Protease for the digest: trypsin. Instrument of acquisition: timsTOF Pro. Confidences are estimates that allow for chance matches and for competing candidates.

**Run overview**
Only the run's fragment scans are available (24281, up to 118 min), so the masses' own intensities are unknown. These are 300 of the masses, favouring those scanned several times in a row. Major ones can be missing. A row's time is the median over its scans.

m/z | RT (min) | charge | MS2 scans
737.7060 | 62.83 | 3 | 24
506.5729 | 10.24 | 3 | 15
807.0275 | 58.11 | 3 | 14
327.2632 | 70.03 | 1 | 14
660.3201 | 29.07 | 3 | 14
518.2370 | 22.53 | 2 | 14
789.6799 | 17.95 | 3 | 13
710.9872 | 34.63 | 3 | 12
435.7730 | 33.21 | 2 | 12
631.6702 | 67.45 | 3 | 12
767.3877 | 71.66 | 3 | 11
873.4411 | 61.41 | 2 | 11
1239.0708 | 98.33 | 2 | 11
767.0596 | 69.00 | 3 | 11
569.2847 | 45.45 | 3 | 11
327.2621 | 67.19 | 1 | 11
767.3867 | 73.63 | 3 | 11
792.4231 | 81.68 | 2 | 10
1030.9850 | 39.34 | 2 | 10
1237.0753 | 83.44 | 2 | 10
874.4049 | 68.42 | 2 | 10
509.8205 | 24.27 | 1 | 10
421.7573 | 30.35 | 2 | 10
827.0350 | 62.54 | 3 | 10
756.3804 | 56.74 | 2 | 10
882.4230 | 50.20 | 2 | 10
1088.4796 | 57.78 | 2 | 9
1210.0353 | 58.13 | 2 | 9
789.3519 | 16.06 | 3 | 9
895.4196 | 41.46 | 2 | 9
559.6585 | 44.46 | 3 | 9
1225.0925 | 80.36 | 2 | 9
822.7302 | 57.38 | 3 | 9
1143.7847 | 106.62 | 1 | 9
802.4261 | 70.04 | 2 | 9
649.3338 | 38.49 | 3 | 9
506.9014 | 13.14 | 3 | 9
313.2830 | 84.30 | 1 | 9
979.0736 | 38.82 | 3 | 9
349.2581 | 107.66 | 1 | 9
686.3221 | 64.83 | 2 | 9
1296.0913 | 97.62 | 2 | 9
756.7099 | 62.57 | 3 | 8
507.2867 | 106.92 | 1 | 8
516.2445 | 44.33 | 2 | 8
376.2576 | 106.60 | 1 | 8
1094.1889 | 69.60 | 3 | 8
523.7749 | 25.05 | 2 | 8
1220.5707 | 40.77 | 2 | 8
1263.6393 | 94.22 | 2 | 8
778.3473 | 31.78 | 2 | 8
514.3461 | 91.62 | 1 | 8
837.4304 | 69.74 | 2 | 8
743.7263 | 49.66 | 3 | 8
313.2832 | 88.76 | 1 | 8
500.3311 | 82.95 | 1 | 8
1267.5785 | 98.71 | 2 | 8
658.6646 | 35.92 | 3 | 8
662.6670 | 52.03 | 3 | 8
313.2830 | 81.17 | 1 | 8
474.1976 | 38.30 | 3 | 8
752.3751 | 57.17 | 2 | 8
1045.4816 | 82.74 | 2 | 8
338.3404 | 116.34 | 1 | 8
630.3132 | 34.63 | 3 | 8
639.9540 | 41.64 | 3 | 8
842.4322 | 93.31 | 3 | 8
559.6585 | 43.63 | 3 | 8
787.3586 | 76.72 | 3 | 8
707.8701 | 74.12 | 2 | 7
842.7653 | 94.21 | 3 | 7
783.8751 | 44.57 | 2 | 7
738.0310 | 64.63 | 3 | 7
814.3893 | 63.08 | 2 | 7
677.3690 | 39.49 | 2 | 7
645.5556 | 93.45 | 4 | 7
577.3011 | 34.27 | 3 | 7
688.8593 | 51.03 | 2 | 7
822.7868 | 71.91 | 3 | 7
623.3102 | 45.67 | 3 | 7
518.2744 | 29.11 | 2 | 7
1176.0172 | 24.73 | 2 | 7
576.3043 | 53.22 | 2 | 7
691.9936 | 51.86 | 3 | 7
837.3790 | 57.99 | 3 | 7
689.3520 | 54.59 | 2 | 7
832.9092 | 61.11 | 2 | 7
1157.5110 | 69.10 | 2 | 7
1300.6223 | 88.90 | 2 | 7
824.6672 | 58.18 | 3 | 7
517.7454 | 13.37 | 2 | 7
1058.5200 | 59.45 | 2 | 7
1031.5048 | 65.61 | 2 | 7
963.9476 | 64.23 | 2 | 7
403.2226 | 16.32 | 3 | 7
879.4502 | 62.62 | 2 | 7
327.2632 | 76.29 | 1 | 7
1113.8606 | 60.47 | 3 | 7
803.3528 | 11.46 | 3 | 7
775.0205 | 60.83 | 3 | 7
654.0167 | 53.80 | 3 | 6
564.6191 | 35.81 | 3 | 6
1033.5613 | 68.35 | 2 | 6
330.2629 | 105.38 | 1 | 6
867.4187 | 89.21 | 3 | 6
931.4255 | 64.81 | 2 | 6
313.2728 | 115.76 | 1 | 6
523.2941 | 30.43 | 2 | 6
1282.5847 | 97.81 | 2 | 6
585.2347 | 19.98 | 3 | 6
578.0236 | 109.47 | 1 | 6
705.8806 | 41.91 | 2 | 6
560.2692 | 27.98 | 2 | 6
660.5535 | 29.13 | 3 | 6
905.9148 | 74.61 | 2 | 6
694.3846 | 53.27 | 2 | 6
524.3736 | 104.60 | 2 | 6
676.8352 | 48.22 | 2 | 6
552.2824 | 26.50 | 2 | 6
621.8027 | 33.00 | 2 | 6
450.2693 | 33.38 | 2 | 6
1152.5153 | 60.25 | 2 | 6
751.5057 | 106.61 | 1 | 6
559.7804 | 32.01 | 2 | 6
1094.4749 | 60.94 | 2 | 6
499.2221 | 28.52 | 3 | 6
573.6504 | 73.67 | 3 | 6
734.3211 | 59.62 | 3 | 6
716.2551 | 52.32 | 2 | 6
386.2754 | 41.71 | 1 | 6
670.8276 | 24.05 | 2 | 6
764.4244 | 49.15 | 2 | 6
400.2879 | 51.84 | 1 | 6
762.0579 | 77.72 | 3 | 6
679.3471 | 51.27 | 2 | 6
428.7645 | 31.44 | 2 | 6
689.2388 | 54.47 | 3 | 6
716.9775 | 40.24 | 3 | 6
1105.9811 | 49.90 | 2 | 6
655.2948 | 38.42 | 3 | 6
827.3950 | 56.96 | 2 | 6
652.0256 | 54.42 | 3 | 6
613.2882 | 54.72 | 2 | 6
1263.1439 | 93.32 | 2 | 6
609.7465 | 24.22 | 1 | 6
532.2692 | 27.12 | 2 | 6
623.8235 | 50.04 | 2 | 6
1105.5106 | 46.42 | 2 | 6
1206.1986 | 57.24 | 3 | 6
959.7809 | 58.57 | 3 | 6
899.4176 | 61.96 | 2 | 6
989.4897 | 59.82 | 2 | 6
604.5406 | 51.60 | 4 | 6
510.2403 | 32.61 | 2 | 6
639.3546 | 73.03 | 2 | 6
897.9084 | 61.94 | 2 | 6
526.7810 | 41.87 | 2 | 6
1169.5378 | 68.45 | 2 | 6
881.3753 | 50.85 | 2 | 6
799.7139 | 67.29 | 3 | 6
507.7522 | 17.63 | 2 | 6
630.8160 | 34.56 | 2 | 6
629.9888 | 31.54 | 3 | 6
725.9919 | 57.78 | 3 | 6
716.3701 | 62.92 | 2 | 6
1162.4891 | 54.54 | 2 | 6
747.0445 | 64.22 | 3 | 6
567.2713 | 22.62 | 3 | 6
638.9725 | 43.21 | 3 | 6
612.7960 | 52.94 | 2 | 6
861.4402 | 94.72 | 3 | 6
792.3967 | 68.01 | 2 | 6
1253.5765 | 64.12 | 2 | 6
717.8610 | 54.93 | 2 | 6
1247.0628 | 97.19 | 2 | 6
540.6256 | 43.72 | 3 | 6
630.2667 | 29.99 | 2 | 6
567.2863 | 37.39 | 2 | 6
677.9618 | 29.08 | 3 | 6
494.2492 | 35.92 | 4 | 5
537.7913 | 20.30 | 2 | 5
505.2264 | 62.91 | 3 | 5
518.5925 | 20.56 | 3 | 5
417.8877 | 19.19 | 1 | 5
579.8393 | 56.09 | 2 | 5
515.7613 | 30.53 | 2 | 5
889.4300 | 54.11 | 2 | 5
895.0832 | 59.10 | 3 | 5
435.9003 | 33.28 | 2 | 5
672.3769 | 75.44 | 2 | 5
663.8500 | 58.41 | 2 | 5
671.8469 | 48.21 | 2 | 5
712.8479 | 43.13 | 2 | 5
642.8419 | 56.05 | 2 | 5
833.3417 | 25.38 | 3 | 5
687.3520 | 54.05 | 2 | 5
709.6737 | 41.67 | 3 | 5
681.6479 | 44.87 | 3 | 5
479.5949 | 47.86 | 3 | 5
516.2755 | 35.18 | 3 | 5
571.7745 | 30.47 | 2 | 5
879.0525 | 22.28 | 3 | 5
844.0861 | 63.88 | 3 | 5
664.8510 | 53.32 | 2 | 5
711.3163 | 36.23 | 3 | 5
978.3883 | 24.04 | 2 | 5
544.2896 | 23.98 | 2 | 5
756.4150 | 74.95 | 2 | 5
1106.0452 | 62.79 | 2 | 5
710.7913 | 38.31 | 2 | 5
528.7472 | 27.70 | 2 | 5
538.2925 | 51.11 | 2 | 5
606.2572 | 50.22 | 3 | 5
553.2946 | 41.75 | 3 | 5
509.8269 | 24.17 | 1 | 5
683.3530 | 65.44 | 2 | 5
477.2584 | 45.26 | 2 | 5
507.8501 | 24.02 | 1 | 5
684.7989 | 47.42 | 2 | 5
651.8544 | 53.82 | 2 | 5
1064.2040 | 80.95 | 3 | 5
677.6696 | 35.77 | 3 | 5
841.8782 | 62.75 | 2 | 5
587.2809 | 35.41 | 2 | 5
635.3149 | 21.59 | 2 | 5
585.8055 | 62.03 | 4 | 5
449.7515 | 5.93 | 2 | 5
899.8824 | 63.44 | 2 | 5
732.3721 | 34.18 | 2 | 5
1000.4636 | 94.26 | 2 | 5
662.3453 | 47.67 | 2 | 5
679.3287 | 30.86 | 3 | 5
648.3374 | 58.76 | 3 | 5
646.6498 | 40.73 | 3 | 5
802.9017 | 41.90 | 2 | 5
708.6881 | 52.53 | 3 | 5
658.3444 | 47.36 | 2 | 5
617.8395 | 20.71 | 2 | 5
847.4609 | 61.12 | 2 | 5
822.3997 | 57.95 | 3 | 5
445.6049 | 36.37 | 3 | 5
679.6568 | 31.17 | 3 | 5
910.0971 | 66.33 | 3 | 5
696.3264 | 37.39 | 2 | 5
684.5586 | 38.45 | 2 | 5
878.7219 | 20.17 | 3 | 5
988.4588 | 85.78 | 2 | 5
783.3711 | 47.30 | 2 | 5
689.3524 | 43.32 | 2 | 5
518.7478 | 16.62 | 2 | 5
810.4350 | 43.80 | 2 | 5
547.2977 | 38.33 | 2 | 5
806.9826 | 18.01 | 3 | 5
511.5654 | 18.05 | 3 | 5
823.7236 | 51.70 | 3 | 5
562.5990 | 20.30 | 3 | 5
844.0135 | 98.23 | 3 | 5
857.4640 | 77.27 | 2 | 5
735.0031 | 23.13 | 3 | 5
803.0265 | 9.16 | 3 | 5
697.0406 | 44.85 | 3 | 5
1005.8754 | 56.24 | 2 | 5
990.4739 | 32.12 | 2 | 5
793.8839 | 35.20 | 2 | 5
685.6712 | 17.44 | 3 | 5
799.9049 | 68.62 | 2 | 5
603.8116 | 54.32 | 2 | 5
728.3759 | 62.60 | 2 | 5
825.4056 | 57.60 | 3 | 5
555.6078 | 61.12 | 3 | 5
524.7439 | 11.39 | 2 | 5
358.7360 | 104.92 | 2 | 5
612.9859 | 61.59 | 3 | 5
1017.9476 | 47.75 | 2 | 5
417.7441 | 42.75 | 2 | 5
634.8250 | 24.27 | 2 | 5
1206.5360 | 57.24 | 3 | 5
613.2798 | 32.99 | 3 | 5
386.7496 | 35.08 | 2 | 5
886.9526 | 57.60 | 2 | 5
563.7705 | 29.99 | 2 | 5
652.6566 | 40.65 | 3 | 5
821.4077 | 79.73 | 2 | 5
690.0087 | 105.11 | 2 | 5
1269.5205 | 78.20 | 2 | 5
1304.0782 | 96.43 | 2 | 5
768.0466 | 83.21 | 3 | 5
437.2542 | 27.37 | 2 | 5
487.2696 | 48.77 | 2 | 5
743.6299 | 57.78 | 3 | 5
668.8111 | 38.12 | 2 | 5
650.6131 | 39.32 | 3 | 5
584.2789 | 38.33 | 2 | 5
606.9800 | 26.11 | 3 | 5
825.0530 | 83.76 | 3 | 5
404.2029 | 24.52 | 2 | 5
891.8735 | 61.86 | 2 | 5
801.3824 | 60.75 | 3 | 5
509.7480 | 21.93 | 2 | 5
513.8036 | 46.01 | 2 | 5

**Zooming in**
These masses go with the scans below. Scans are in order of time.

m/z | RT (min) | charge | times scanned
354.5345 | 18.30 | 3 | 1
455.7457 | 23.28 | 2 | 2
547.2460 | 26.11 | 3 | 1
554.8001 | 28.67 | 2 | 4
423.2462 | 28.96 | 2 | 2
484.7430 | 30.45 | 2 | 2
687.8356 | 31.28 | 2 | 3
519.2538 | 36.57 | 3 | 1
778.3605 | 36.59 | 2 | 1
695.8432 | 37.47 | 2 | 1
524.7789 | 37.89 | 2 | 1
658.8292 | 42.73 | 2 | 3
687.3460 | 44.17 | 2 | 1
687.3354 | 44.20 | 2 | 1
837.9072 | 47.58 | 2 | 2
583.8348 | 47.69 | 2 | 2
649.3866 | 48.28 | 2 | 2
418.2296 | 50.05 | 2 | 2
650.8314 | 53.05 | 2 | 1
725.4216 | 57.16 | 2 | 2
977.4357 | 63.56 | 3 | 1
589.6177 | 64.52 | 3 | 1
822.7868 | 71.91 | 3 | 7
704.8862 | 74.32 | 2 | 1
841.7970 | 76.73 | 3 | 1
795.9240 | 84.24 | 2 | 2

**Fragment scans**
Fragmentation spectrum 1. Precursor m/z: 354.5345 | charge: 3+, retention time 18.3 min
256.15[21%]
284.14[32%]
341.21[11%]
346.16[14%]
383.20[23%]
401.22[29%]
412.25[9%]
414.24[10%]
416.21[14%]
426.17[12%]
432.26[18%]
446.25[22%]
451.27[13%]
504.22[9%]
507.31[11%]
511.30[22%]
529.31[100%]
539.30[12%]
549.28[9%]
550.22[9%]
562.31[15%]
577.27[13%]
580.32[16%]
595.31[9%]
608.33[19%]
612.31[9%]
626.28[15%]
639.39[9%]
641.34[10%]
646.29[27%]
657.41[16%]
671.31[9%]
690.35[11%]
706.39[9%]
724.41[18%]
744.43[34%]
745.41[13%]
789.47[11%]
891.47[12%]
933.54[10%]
Call: GLM[Oxidation]SKPWVK
Reliability: firm
Peak labels: 383.20: PWV internal | 414.24: y7-CH4SO++ | 432.26: y3 | 446.25: y7++ | 529.31: y4 | 612.31: b6-H2O | 657.41: y5 | 744.43: y6 | 891.47: y7

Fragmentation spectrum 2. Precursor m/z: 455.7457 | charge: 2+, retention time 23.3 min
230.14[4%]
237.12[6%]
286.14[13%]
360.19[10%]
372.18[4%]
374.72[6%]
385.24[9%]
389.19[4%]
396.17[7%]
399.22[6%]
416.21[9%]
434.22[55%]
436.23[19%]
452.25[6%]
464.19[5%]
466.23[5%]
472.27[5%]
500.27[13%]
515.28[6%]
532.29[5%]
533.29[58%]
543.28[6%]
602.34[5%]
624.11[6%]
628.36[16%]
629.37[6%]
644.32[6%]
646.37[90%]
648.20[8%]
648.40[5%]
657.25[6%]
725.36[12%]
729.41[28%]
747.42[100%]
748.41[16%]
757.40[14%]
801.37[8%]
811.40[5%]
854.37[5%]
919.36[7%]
Call: YTLVADTK
Reliability: firm
Peak labels: 237.12: a2 | 286.14: VAD internal | 360.19: b3-H2O | 399.22: LVAD internal | 416.21: y4-H2O | 434.22: y4 | 515.28: y5-H2O | 533.29: y5 | 628.36: y6-H2O | 646.37: y6 | 729.41: y7-H2O | 747.42: y7

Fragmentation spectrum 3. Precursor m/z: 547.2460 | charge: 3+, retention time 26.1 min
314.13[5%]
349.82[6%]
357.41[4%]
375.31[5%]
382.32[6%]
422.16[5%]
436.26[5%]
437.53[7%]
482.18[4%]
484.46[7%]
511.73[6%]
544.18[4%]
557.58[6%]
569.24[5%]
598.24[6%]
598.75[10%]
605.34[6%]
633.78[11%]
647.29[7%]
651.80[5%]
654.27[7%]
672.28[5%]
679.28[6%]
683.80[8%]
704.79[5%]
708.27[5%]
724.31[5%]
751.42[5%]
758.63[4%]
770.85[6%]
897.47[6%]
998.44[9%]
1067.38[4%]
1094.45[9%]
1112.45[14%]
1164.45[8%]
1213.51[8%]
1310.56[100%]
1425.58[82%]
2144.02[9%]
Call: TIDPTDDKGQFC[Carbamidomethyl]DK
Reliability: good
Peak labels: 422.16: y3 | 437.53: y11+++ | 569.24: y4 | 598.24: y10-H2O++ | 598.75: y10-NH3++ | 647.29: y11-NH3++ | 679.28: y5-H2O | 704.79: y12-NH3++ | 1094.45: y9-H2O | 1112.45: y9 | 1213.51: y10 | 1310.56: y11 | 1425.58: y12

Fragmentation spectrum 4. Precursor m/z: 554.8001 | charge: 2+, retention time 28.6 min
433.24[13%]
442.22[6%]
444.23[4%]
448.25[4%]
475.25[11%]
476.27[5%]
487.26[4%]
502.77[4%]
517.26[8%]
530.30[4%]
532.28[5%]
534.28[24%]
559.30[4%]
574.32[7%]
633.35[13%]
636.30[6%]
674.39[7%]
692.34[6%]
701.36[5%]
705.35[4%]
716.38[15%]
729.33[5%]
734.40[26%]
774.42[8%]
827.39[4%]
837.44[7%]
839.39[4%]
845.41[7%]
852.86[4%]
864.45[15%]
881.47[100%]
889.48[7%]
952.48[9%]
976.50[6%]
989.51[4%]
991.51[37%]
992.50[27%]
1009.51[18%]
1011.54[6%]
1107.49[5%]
Call: VQFTVTTGQK
Reliability: firm
Peak labels: 433.24: y4 | 517.26: y5-NH3 | 534.28: y5 | 633.35: y6 | 716.38: y7-H2O | 734.40: y7 | 881.47: y8 | 991.51: y9-H2O | 992.50: y9-NH3

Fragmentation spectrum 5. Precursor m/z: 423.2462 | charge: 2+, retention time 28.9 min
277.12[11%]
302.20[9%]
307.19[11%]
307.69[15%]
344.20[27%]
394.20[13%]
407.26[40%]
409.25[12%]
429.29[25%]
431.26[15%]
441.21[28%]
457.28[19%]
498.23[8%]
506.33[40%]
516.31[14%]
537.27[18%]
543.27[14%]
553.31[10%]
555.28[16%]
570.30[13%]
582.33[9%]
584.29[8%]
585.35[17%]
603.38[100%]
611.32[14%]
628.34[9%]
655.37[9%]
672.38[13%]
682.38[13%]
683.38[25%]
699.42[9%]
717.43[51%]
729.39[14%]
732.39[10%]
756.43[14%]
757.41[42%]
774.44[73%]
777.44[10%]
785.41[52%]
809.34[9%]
Call: AGNPVFLK
Reliability: firm
Peak labels: 302.20: y5++ | 344.20: PVF internal | 407.26: y3 | 457.28: PVFL internal | 506.33: y4 | 603.38: y5 | 717.43: y6 | 757.41: y7-NH3 | 774.44: y7

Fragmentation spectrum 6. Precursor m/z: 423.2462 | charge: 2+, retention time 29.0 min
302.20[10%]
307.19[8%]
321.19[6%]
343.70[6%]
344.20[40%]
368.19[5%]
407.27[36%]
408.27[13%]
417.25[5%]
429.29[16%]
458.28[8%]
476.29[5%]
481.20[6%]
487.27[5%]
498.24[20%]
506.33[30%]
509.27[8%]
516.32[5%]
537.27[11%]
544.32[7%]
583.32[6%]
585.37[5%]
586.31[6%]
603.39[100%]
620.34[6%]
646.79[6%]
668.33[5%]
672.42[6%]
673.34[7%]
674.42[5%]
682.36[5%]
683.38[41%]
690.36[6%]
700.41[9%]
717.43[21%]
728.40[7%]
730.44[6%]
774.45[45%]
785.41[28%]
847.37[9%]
Same precursor as scan 5 and at about the same time. Shared peaks include scan 5's y3, y4, y5, y6 and y7.
Call: AGNPVFLK
Reliability: firm
Peak labels: 344.20: PVF internal | 368.19: GNPV internal | 407.27: y3 | 506.33: y4 | 586.31: b6 | 603.39: y5 | 682.36: b7-NH3 | 700.41: y6-NH3 | 717.43: y6 | 774.45: y7

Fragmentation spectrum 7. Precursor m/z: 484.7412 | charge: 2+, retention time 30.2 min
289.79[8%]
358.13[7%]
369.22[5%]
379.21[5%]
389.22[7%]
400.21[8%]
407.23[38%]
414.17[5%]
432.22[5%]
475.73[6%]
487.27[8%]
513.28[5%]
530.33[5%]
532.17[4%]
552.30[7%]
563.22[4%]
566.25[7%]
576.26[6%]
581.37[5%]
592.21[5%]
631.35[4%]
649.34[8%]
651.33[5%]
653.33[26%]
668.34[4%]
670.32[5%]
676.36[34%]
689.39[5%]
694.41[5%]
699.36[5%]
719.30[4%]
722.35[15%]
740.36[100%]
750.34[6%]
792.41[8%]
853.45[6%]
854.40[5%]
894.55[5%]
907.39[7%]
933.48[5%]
Call: DISM[Oxidation]VPYK
Reliability: firm
Peak labels: 389.22: y3-H2O | 407.23: y3 | 475.73: precursor-H2O++ | 653.33: y5 | 722.35: y6-H2O | 740.36: y6 | 853.45: y7

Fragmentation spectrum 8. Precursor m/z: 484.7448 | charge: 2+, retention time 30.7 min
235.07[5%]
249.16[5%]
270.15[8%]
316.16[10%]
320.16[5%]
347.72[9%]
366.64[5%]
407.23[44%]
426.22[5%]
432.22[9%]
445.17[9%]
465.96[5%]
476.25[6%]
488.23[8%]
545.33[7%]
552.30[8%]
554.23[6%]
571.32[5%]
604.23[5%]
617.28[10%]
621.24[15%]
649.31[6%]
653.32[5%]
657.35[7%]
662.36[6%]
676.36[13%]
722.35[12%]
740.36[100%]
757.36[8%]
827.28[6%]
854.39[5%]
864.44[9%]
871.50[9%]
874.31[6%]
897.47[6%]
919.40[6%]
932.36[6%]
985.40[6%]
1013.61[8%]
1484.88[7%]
Same precursor as scan 7 and at about the same time. The peaks in common include scan 7's y3, y5 and y6.
Call: DISM[Oxidation]VPYK
Reliability: good
Peak labels: 316.16: b3 | 407.23: y3 | 445.17: b4-H2O | 653.32: y5 | 722.35: y6-H2O | 740.36: y6

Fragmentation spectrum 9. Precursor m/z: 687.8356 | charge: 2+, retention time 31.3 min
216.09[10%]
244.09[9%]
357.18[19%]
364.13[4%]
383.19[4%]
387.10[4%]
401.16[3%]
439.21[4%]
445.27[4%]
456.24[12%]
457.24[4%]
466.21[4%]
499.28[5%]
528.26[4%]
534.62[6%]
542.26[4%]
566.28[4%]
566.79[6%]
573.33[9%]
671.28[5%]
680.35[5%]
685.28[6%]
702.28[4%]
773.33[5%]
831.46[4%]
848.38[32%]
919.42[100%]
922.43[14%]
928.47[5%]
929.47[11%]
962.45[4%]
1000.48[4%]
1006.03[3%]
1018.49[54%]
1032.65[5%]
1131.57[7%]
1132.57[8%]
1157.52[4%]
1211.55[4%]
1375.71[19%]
Call: NELVAC[Carbamidomethyl]DQNLAK
Reliability: firm
Peak labels: 216.09: a2 | 244.09: b2 | 357.18: b3 | 439.21: b4-NH3 | 445.27: y4 | 456.24: b4 | 573.33: y5 | 848.38: y7 | 919.42: y8 | 1000.48: y9-H2O | 1018.49: y9 | 1131.57: y10 | 1132.57: y10 isotope | 1157.52: b10

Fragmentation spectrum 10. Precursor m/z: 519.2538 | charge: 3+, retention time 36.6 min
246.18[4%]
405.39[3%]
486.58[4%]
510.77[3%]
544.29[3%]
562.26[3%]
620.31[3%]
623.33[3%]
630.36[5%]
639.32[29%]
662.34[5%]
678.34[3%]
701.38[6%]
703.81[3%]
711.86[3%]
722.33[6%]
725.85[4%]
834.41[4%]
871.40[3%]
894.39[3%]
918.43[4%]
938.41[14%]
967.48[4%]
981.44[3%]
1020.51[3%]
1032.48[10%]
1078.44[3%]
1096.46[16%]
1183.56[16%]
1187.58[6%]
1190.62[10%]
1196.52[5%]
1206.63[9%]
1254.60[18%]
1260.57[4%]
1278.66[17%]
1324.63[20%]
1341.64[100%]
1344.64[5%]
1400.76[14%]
Call: DVSAYDRAGLM[Oxidation]DVK
Reliability: good
Peak labels: 246.18: y2 | 678.34: y6 | 711.86: y13-H2O++ | 1020.51: y9 | 1183.56: y10 | 1254.60: y11 | 1341.64: y12

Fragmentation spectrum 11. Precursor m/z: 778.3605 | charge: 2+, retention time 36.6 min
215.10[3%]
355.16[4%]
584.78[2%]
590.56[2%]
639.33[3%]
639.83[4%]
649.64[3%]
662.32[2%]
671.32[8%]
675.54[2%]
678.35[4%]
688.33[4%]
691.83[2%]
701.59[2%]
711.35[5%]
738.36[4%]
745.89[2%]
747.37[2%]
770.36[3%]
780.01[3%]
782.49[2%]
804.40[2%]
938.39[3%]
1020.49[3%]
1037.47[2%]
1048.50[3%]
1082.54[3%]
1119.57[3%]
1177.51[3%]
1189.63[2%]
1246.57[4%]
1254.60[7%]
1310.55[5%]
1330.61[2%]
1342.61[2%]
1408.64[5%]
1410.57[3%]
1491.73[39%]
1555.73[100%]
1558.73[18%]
The same neutral mass as scan 10, at another charge and at about the same time. Recurring here: scan 10's y6, y9 and y11.
Call: DVSAYDRAGLM[Oxidation]DVK
Reliability: good
Peak labels: 215.10: b2 | 355.16: b4-H2O | 639.33: y12-CH4SO++ | 662.32: y12-H2O++ | 671.32: y12++ | 678.35: y6 | 1020.49: y9 | 1048.50: b10 | 1119.57: y10-CH4SO | 1177.51: b11-H2O | 1254.60: y11 | 1310.55: b12 | 1555.73: precursor

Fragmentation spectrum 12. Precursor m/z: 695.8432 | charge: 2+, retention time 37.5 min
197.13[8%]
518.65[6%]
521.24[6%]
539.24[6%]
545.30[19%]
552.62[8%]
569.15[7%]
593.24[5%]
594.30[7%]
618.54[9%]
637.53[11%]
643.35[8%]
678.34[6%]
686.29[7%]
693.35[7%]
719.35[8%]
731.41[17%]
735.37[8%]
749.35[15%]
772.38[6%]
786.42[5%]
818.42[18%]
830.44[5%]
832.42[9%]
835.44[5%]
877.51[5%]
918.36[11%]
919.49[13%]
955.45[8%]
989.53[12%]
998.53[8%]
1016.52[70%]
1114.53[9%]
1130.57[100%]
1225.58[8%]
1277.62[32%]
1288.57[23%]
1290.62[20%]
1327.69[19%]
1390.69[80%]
Call: IM[Oxidation]NPTSSVLEQR
Reliability: firm
Peak labels: 545.30: y4 | 731.41: y6 | 818.42: y7 | 919.49: y8 | 998.53: y9-H2O | 1016.52: y9 | 1130.57: y10 | 1277.62: y11 | 1390.69: precursor

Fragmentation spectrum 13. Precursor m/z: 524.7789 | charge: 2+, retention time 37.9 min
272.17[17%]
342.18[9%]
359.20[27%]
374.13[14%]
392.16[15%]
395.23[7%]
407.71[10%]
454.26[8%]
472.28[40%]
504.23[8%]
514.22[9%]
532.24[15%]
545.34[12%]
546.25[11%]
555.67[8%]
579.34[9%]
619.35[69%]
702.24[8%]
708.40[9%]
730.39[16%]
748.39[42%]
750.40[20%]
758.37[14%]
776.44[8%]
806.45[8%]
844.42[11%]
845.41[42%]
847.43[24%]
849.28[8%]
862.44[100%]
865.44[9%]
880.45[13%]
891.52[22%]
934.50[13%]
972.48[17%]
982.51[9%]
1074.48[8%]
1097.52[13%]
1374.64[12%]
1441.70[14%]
Call: SVNEFLSPR
Reliability: good
Peak labels: 272.17: y2 | 342.18: y3-NH3 | 359.20: y3 | 454.26: y4-H2O | 472.28: y4 | 619.35: y5 | 730.39: y6-H2O | 748.39: y6 | 844.42: y7-H2O | 845.41: y7-NH3 | 862.44: y7

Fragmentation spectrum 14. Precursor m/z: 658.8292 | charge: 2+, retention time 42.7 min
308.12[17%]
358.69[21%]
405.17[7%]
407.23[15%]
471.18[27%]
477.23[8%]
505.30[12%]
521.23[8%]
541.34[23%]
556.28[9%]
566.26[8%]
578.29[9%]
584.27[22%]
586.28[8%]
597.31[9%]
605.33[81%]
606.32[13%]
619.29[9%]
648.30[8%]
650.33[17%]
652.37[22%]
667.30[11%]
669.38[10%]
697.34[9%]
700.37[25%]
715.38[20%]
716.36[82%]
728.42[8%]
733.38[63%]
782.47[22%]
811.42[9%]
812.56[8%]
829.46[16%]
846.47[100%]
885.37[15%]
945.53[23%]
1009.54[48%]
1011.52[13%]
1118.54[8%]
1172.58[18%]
Call: SGYYIQPTLM[Oxidation]K
Reliability: firm
Peak labels: 308.12: b3 | 358.69: y6-NH3++ | 407.23: y3 | 471.18: b4 | 541.34: y5-CH4SO | 556.28: a5 | 566.26: b5-H2O | 578.29: y9-NH3++ | 584.27: b5 | 605.33: y5 | 606.32: y10-H2O++ | 650.33: precursor-NH3++ | 715.38: y6-H2O | 716.36: y6-NH3 | 733.38: y6 | 782.47: y7-CH4SO | 829.46: y7-NH3 | 846.47: y7 | 1009.54: y8 | 1172.58: y9

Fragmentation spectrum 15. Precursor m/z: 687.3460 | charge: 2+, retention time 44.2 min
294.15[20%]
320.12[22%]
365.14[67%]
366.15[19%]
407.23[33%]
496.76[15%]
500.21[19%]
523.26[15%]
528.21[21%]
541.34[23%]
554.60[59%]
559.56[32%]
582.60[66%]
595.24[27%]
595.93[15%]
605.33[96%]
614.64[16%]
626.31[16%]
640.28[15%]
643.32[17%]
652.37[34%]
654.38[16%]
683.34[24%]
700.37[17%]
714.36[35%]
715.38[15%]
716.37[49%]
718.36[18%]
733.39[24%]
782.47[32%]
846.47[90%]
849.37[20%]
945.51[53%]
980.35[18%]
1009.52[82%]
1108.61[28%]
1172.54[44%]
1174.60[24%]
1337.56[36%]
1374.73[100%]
Relative to scan 14, the neutral mass is about 57.03 Da heavier. Recurring here: scan 14's y3, y5, y6, y7 and y8. Moved by the same mass: that scan's b4 to 528.21.
Call: [Carbamidomethyl]-SGYYIQPTLM[Oxidation]K
Reliability: fair
Peak labels: 294.15: y2 | 365.14: b3 | 407.23: y3 | 496.76: y8-NH3++ | 500.21: a4 | 528.21: b4 | 605.33: y5 | 715.38: y6-H2O | 716.37: y6-NH3 | 733.39: y6 | 782.47: y7-CH4SO | 846.47: y7 | 849.37: b7-NH3 | 1009.52: y8

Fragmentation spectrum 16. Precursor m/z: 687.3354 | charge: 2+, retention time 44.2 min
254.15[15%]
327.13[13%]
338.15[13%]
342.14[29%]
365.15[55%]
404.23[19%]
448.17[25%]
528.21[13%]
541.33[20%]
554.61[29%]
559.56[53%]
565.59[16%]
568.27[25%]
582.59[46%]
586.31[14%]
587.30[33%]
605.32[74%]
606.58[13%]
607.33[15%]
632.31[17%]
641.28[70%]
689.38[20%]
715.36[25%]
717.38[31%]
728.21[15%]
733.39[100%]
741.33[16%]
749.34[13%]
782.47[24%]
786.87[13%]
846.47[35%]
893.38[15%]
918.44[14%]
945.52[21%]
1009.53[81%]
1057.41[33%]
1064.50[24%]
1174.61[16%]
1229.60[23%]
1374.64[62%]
Call: [Carbamidomethyl]-SGYYIQPTLM[Oxidation]K
Reliability: tentative
Peak labels: 365.15: b3 | 528.21: b4 | 568.27: YYIQ internal | 605.32: y5 | 641.28: b5 | 733.39: y6 | 782.47: y7-CH4SO | 846.47: y7 | 1009.53: y8 | 1229.60: y10

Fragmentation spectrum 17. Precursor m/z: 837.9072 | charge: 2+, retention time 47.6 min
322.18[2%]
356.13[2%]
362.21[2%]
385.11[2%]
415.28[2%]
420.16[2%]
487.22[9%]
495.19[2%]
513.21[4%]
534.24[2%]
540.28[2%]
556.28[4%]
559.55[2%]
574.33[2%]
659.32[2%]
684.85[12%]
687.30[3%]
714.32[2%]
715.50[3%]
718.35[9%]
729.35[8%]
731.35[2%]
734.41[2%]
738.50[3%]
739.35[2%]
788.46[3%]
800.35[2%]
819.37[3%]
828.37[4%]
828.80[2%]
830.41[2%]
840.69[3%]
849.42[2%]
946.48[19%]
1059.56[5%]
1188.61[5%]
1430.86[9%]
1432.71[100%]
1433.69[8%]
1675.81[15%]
Call: IEPM[Oxidation]ELPSTADINTK
Reliability: good
Peak labels: 322.18: b3-H2O | 487.22: b4 | 659.32: y12-H2O++ | 729.35: b6 | 849.42: y8 | 946.48: y9 | 1059.56: y10 | 1188.61: y11 | 1432.71: y13

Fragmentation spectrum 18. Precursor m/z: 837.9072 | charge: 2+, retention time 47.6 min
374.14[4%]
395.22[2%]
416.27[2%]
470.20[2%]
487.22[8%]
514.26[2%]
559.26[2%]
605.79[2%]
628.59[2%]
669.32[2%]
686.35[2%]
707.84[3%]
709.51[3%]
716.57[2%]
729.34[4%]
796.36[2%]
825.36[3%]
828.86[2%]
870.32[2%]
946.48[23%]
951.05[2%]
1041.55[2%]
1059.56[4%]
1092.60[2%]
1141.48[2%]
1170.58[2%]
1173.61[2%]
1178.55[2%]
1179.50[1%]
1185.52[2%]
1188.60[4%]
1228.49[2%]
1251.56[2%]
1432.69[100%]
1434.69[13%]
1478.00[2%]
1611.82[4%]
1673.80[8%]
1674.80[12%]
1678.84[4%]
The same precursor as scan 17 and at about the same time. The peaks in common include that scan's b4, b6, y9, y10, y11 and y13.
Call: IEPM[Oxidation]ELPSTADINTK
Reliability: good
Peak labels: 374.14: EPM[Oxidation] internal | 487.22: b4 | 707.84: y13-H2O++ | 729.34: b6 | 946.48: y9 | 1041.55: y10-H2O | 1059.56: y10 | 1170.58: y11-H2O | 1188.60: y11 | 1432.69: y13

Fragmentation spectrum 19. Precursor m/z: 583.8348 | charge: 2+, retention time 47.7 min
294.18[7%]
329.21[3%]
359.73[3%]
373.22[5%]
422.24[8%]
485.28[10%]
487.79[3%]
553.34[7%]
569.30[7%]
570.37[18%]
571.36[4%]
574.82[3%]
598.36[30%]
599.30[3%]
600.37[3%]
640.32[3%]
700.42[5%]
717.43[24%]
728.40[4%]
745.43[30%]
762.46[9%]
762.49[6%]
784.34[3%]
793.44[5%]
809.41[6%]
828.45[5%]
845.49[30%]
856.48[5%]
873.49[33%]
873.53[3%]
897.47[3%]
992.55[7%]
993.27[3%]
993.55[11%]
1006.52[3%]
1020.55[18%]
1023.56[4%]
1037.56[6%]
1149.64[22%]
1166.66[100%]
Call: RLASGLFQFK
Reliability: firm
Peak labels: 294.18: y2 | 373.22: b7++ | 422.24: y3 | 485.28: b5 | 569.30: y4 | 574.82: precursor-H2O++ | 598.36: b6 | 717.43: a7 | 728.40: b7-NH3 | 745.43: b7 | 809.41: y7-NH3 | 845.49: a8 | 873.49: b8 | 897.47: y8 | 992.55: y9-H2O | 1020.55: b9 | 1166.66: precursor

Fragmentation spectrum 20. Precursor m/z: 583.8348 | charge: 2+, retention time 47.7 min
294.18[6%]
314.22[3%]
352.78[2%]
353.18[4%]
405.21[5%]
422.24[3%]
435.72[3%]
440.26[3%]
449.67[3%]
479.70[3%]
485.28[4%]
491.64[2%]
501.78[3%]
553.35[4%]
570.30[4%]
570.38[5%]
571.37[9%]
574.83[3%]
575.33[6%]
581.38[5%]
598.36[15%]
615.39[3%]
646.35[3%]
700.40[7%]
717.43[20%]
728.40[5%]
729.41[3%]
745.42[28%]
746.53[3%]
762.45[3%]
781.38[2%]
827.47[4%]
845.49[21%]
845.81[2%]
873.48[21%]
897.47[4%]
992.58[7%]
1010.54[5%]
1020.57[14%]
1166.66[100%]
The same precursor as scan 19 and at about the same time. The peaks in common include scan 19's b5, b6, b7, b8, b9, y2, y3 and y8.
Call: RLASGLFQFK
Reliability: firm
Peak labels: 294.18: y2 | 405.21: y3-NH3 | 422.24: y3 | 485.28: b5 | 501.78: b9-H2O++ | 574.83: precursor-H2O++ | 575.33: precursor-NH3++ | 598.36: b6 | 717.43: a7 | 728.40: b7-NH3 | 745.42: b7 | 845.49: a8 | 873.48: b8 | 897.47: y8 | 1010.54: y9 | 1020.57: b9 | 1166.66: precursor

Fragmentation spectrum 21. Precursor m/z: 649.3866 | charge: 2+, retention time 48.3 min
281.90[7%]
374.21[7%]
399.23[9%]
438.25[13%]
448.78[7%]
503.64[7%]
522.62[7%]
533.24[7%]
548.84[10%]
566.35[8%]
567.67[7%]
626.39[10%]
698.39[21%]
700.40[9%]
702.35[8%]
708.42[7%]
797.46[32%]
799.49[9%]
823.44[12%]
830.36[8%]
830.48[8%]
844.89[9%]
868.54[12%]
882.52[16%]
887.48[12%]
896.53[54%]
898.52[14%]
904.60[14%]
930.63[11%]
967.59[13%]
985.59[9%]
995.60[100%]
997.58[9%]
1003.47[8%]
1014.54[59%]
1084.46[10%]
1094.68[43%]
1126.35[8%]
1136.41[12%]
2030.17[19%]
Call: LIRPAM[Oxidation]VVVVQG
Reliability: good
Peak labels: 399.23: b7++ | 698.39: b6 | 797.46: b7 | 868.54: a8 | 896.53: b8 | 995.60: b9 | 1094.68: b10

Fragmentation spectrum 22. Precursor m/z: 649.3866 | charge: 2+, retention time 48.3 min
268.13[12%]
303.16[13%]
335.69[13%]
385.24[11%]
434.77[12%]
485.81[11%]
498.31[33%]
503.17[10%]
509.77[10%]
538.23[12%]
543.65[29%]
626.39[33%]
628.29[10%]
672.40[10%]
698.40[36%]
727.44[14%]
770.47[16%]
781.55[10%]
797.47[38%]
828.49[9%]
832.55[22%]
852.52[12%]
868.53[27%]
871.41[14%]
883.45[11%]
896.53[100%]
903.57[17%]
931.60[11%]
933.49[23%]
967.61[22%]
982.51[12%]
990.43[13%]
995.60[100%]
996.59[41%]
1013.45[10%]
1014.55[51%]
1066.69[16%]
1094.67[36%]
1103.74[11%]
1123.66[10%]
The same precursor as scan 21 and at about the same time. The peaks in common include that scan's b6, b7, b8, b9 and b10.
Call: LIRPAM[Oxidation]VVVVQG
Reliability: good
Peak labels: 303.16: y3 | 498.31: b9++ | 698.40: b6 | 797.47: b7 | 896.53: b8 | 931.60: b9-CH4SO | 967.61: a9 | 995.60: b9 | 1094.67: b10

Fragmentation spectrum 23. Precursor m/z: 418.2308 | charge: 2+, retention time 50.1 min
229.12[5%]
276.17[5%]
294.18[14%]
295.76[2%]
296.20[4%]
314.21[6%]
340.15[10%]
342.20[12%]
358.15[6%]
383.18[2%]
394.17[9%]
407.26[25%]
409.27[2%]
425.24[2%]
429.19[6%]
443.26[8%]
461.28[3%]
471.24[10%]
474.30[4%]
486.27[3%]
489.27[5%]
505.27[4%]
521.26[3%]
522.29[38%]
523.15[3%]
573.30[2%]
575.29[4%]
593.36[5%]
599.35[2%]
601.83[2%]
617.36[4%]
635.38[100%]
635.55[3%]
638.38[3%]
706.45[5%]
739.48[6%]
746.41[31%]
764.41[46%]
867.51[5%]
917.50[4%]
Call: AELDLFK
Reliability: firm
Peak labels: 276.17: y2-H2O | 294.18: y2 | 407.26: y3 | 429.19: b4 | 471.24: ELDL internal | 489.27: LDLF internal | 522.29: y4 | 617.36: y5-H2O | 635.38: y5 | 746.41: y6-H2O | 764.41: y6

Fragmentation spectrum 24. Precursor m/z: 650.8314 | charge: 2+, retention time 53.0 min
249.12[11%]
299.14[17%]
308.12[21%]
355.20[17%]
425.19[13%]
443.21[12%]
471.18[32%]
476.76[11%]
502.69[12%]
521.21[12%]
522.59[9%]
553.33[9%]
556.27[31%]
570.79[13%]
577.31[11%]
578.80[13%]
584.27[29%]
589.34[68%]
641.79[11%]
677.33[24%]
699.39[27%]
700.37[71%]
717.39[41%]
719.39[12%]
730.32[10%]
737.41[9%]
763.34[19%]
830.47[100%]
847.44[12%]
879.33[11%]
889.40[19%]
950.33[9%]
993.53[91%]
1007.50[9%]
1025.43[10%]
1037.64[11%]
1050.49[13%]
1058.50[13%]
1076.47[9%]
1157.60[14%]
Against scan 14, the neutral mass is about 16.00 Da lighter. Shared peaks include that scan's b3, b4 and b5. Shifted by that mass: scan 14's y5 to 589.34, y6 to 717.39, y7 to 830.47, y8 to 993.53.
Call: SGYYIQPTLMK
Reliability: firm
Peak labels: 308.12: b3 | 471.18: b4 | 556.27: a5 | 578.80: y9++ | 584.27: b5 | 589.34: y5 | 699.39: y6-H2O | 700.37: y6-NH3 | 717.39: y6 | 830.47: y7 | 993.53: y8

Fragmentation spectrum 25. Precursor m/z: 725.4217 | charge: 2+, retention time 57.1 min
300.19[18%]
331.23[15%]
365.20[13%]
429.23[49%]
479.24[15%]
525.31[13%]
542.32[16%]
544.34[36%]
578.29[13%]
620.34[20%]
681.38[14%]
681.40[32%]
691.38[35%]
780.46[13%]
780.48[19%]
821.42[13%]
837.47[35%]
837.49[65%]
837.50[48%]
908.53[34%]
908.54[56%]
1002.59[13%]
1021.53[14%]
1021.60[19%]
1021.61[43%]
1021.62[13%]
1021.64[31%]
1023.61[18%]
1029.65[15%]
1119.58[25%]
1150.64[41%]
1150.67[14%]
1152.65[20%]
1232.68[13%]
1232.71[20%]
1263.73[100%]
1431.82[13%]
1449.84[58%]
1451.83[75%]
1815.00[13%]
Call: SVLEIAGVHNVLAK
Reliability: firm
Peak labels: 300.19: b3 | 331.23: y3 | 429.23: b4 | 542.32: b5 | 544.34: y5 | 681.40: y6 | 780.48: y7 | 837.50: y8 | 908.53: y9 | 1021.62: y10 | 1150.67: y11 | 1232.71: b12 | 1263.73: y12 | 1449.84: precursor

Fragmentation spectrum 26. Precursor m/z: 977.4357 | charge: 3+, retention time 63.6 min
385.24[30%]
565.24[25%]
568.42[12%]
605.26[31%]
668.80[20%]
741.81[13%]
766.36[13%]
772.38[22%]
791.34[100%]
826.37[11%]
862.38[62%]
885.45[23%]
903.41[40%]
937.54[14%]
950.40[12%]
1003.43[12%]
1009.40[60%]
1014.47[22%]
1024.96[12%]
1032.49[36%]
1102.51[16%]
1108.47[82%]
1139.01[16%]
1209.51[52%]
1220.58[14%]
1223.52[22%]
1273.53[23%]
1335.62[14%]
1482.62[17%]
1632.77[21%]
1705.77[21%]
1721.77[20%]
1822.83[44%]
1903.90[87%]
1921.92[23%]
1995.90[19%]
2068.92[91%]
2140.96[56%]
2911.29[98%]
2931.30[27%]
Call: ISLATGDNIM[Oxidation]STDISDATVM[Oxidation]APESDESK
Reliability: good
Peak labels: 385.24: b4 | 565.24: y5 | 605.26: y11++ | 741.81: y14++ | 772.38: b8 | 791.34: y7 | 862.38: y8 | 885.45: b9 | 1009.40: y9 | 1014.47: b10-H2O | 1032.49: b10 | 1102.51: b11-NH3 | 1108.47: y10 | 1209.51: y11 | 1220.58: b12 | 1273.53: y24++ | 1335.62: b13 | 1482.62: y14 | 1632.77: b16-H2O | 1721.77: b17 | 1822.83: b18 | 1903.90: b19-H2O | 1921.92: b19 | 2068.92: b20 | 2140.96: y20-H2O

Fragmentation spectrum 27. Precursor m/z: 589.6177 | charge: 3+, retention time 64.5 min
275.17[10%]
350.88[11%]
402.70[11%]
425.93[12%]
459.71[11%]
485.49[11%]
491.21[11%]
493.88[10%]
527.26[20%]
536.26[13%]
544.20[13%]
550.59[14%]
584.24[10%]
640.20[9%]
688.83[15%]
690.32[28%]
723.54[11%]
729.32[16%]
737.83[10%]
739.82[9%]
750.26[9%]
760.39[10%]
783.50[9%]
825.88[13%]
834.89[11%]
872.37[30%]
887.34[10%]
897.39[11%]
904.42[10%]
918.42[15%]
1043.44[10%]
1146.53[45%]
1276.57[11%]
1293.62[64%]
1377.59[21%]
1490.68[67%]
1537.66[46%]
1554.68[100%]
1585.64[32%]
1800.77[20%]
Call: VLNM[Oxidation]FIDDLYHDQK
Reliability: firm
Peak labels: 275.17: y2 | 459.71: y7++ | 491.21: FIDD internal | 527.26: y4 | 690.32: y5 | 737.83: b12-H2O++ | 825.88: y13-NH3++ | 918.42: y7 | 1146.53: y9 | 1276.57: y10-NH3 | 1293.62: y10 | 1490.68: y12-CH4SO | 1537.66: y12-NH3 | 1554.68: y12

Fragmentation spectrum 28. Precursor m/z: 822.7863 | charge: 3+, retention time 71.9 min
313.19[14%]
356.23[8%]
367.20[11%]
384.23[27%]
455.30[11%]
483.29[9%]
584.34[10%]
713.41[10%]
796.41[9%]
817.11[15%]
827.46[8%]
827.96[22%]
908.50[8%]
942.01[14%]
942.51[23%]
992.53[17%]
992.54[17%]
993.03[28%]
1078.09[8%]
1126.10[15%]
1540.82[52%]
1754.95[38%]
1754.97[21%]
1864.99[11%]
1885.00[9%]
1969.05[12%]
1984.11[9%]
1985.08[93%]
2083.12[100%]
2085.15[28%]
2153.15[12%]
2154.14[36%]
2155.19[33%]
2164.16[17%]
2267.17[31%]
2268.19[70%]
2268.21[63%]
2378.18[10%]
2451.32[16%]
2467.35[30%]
Call: VVNAVTQTLGTISERPDINTPLK
Reliability: good
Peak labels: 313.19: b3 | 356.23: a4 | 367.20: b4-NH3 | 384.23: b4 | 455.30: a5 | 483.29: b5 | 584.34: b6 | 796.41: b8-NH3 | 817.11: precursor-NH3+++ | 827.46: y15++ | 942.01: y17++ | 942.51: y17++ isotope | 992.54: y18++ | 1126.10: y21-NH3++ | 1540.82: y14 | 1754.97: y16 | 1864.99: y17-H2O | 1984.11: y18 | 2083.12: y19 | 2154.14: y20 | 2268.21: y21

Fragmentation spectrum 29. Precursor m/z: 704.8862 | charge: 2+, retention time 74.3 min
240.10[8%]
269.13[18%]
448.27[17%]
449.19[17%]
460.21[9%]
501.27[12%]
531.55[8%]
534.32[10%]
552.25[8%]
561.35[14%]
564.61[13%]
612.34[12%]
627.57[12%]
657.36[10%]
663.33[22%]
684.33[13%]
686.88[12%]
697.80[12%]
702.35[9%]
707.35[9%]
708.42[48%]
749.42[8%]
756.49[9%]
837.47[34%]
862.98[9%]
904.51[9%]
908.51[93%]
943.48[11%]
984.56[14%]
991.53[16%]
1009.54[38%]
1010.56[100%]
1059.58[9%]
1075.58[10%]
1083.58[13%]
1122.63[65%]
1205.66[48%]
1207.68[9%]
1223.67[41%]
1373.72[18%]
Call: GQTITAEFLSTLK
Reliability: firm
Peak labels: 448.27: y4 | 501.27: b5 | 561.35: y5 | 612.34: y11++ | 708.42: y6 | 837.47: y7 | 908.51: y8 | 943.48: b9-H2O | 991.53: y9-H2O | 1009.54: y9 | 1122.63: y10 | 1205.66: y11-H2O | 1223.67: y11

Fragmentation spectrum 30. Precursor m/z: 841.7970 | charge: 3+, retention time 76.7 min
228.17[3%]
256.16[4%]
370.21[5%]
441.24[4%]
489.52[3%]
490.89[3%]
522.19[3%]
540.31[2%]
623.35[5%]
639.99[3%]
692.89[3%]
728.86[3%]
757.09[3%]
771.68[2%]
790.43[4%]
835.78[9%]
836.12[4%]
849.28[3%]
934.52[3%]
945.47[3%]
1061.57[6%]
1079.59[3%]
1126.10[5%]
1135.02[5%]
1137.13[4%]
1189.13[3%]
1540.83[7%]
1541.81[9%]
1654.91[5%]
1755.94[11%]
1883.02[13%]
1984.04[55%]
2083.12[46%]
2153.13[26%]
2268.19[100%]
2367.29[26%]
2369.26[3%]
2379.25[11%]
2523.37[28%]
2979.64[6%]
Call: [Carbamidomethyl]-VVNAVTQTLGTISERPDINTPLK
Reliability: speculative
Peak labels: 228.17: a2 | 256.16: b2 | 370.21: b3 | 441.24: b4 | 540.31: b5 | 623.35: b6-H2O | 835.78: precursor-H2O+++ | 836.12: precursor-NH3+++ | 1126.10: y21-NH3++ | 1189.13: b22++ | 1540.83: y14 | 1883.02: y17 | 1984.04: y18 | 2083.12: y19 | 2268.19: y21 | 2367.29: y22 | 2523.37: precursor

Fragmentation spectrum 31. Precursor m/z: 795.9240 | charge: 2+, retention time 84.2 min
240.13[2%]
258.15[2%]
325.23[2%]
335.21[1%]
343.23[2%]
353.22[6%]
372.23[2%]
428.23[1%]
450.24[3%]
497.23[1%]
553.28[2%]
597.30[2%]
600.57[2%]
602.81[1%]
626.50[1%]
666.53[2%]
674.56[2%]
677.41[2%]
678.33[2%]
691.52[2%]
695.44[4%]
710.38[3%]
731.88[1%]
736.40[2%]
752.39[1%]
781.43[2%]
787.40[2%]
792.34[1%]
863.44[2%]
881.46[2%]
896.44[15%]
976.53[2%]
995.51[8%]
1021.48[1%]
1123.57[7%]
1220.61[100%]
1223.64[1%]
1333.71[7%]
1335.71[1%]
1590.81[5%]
Call: GLSIPQVDAIFSSTR
Reliability: firm
Peak labels: 240.13: b3-H2O | 258.15: b3 | 353.22: b4-H2O | 450.24: y4 | 553.28: y10-H2O++ | 597.30: y5 | 677.41: b7-H2O | 710.38: y6 | 781.43: y7 | 787.40: precursor-NH3++ | 881.46: b9 | 896.44: y8 | 976.53: b10-H2O | 995.51: y9 | 1123.57: y10 | 1220.61: y11 | 1333.71: y12

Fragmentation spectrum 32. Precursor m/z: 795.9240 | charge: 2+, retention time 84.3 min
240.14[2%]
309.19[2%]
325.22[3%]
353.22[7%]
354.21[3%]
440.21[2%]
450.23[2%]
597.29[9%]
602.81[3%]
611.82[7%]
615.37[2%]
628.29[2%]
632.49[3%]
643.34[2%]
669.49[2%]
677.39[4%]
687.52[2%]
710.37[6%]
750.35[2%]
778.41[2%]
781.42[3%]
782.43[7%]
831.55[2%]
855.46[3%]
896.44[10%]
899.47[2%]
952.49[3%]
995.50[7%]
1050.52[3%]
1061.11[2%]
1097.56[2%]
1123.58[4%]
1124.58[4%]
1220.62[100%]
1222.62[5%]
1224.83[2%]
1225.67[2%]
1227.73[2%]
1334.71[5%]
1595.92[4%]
Same precursor as scan 31 and at about the same time. Shared peaks include that scan's y4, y5, y6, y7, y8, y9, y10 and y11.
Call: GLSIPQVDAIFSSTR
Reliability: firm
Peak labels: 240.14: b3-H2O | 353.22: b4-H2O | 440.21: y8-NH3++ | 450.23: y4 | 597.29: y5 | 677.39: b7-H2O | 710.37: y6 | 781.42: y7 | 896.44: y8 | 995.50: y9 | 1123.58: y10 | 1124.58: b11-NH3 | 1220.62: y11

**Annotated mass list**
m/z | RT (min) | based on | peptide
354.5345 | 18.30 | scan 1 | GLM[Oxidation]SKPWVK
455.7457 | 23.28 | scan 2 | YTLVADTK
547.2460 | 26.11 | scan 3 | TIDPTDDKGQFC[Carbamidomethyl]DK
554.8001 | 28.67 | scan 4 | VQFTVTTGQK
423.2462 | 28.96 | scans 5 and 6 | AGNPVFLK
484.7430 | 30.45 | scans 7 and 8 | DISM[Oxidation]VPYK
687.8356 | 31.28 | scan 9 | NELVAC[Carbamidomethyl]DQNLAK
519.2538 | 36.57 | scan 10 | DVSAYDRAGLM[Oxidation]DVK
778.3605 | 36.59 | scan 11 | DVSAYDRAGLM[Oxidation]DVK
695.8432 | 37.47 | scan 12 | IM[Oxidation]NPTSSVLEQR
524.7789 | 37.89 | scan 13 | SVNEFLSPR
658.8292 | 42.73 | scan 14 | SGYYIQPTLM[Oxidation]K
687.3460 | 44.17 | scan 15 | [Carbamidomethyl]-SGYYIQPTLM[Oxidation]K (uncertain)
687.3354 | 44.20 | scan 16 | [Carbamidomethyl]-SGYYIQPTLM[Oxidation]K (only a guess)
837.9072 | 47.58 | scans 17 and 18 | IEPM[Oxidation]ELPSTADINTK
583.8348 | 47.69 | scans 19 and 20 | RLASGLFQFK
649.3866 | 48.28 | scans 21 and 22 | LIRPAM[Oxidation]VVVVQG
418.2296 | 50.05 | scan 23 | AELDLFK
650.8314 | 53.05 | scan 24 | SGYYIQPTLMK
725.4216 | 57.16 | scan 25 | SVLEIAGVHNVLAK
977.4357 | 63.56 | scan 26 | ISLATGDNIM[Oxidation]STDISDATVM[Oxidation]APESDESK
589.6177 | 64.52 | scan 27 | VLNM[Oxidation]FIDDLYHDQK
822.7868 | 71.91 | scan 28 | VVNAVTQTLGTISERPDINTPLK
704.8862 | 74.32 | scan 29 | GQTITAEFLSTLK
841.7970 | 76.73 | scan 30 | [Carbamidomethyl]-VVNAVTQTLGTISERPDINTPLK (only a guess)
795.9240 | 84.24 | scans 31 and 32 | GLSIPQVDAIFSSTR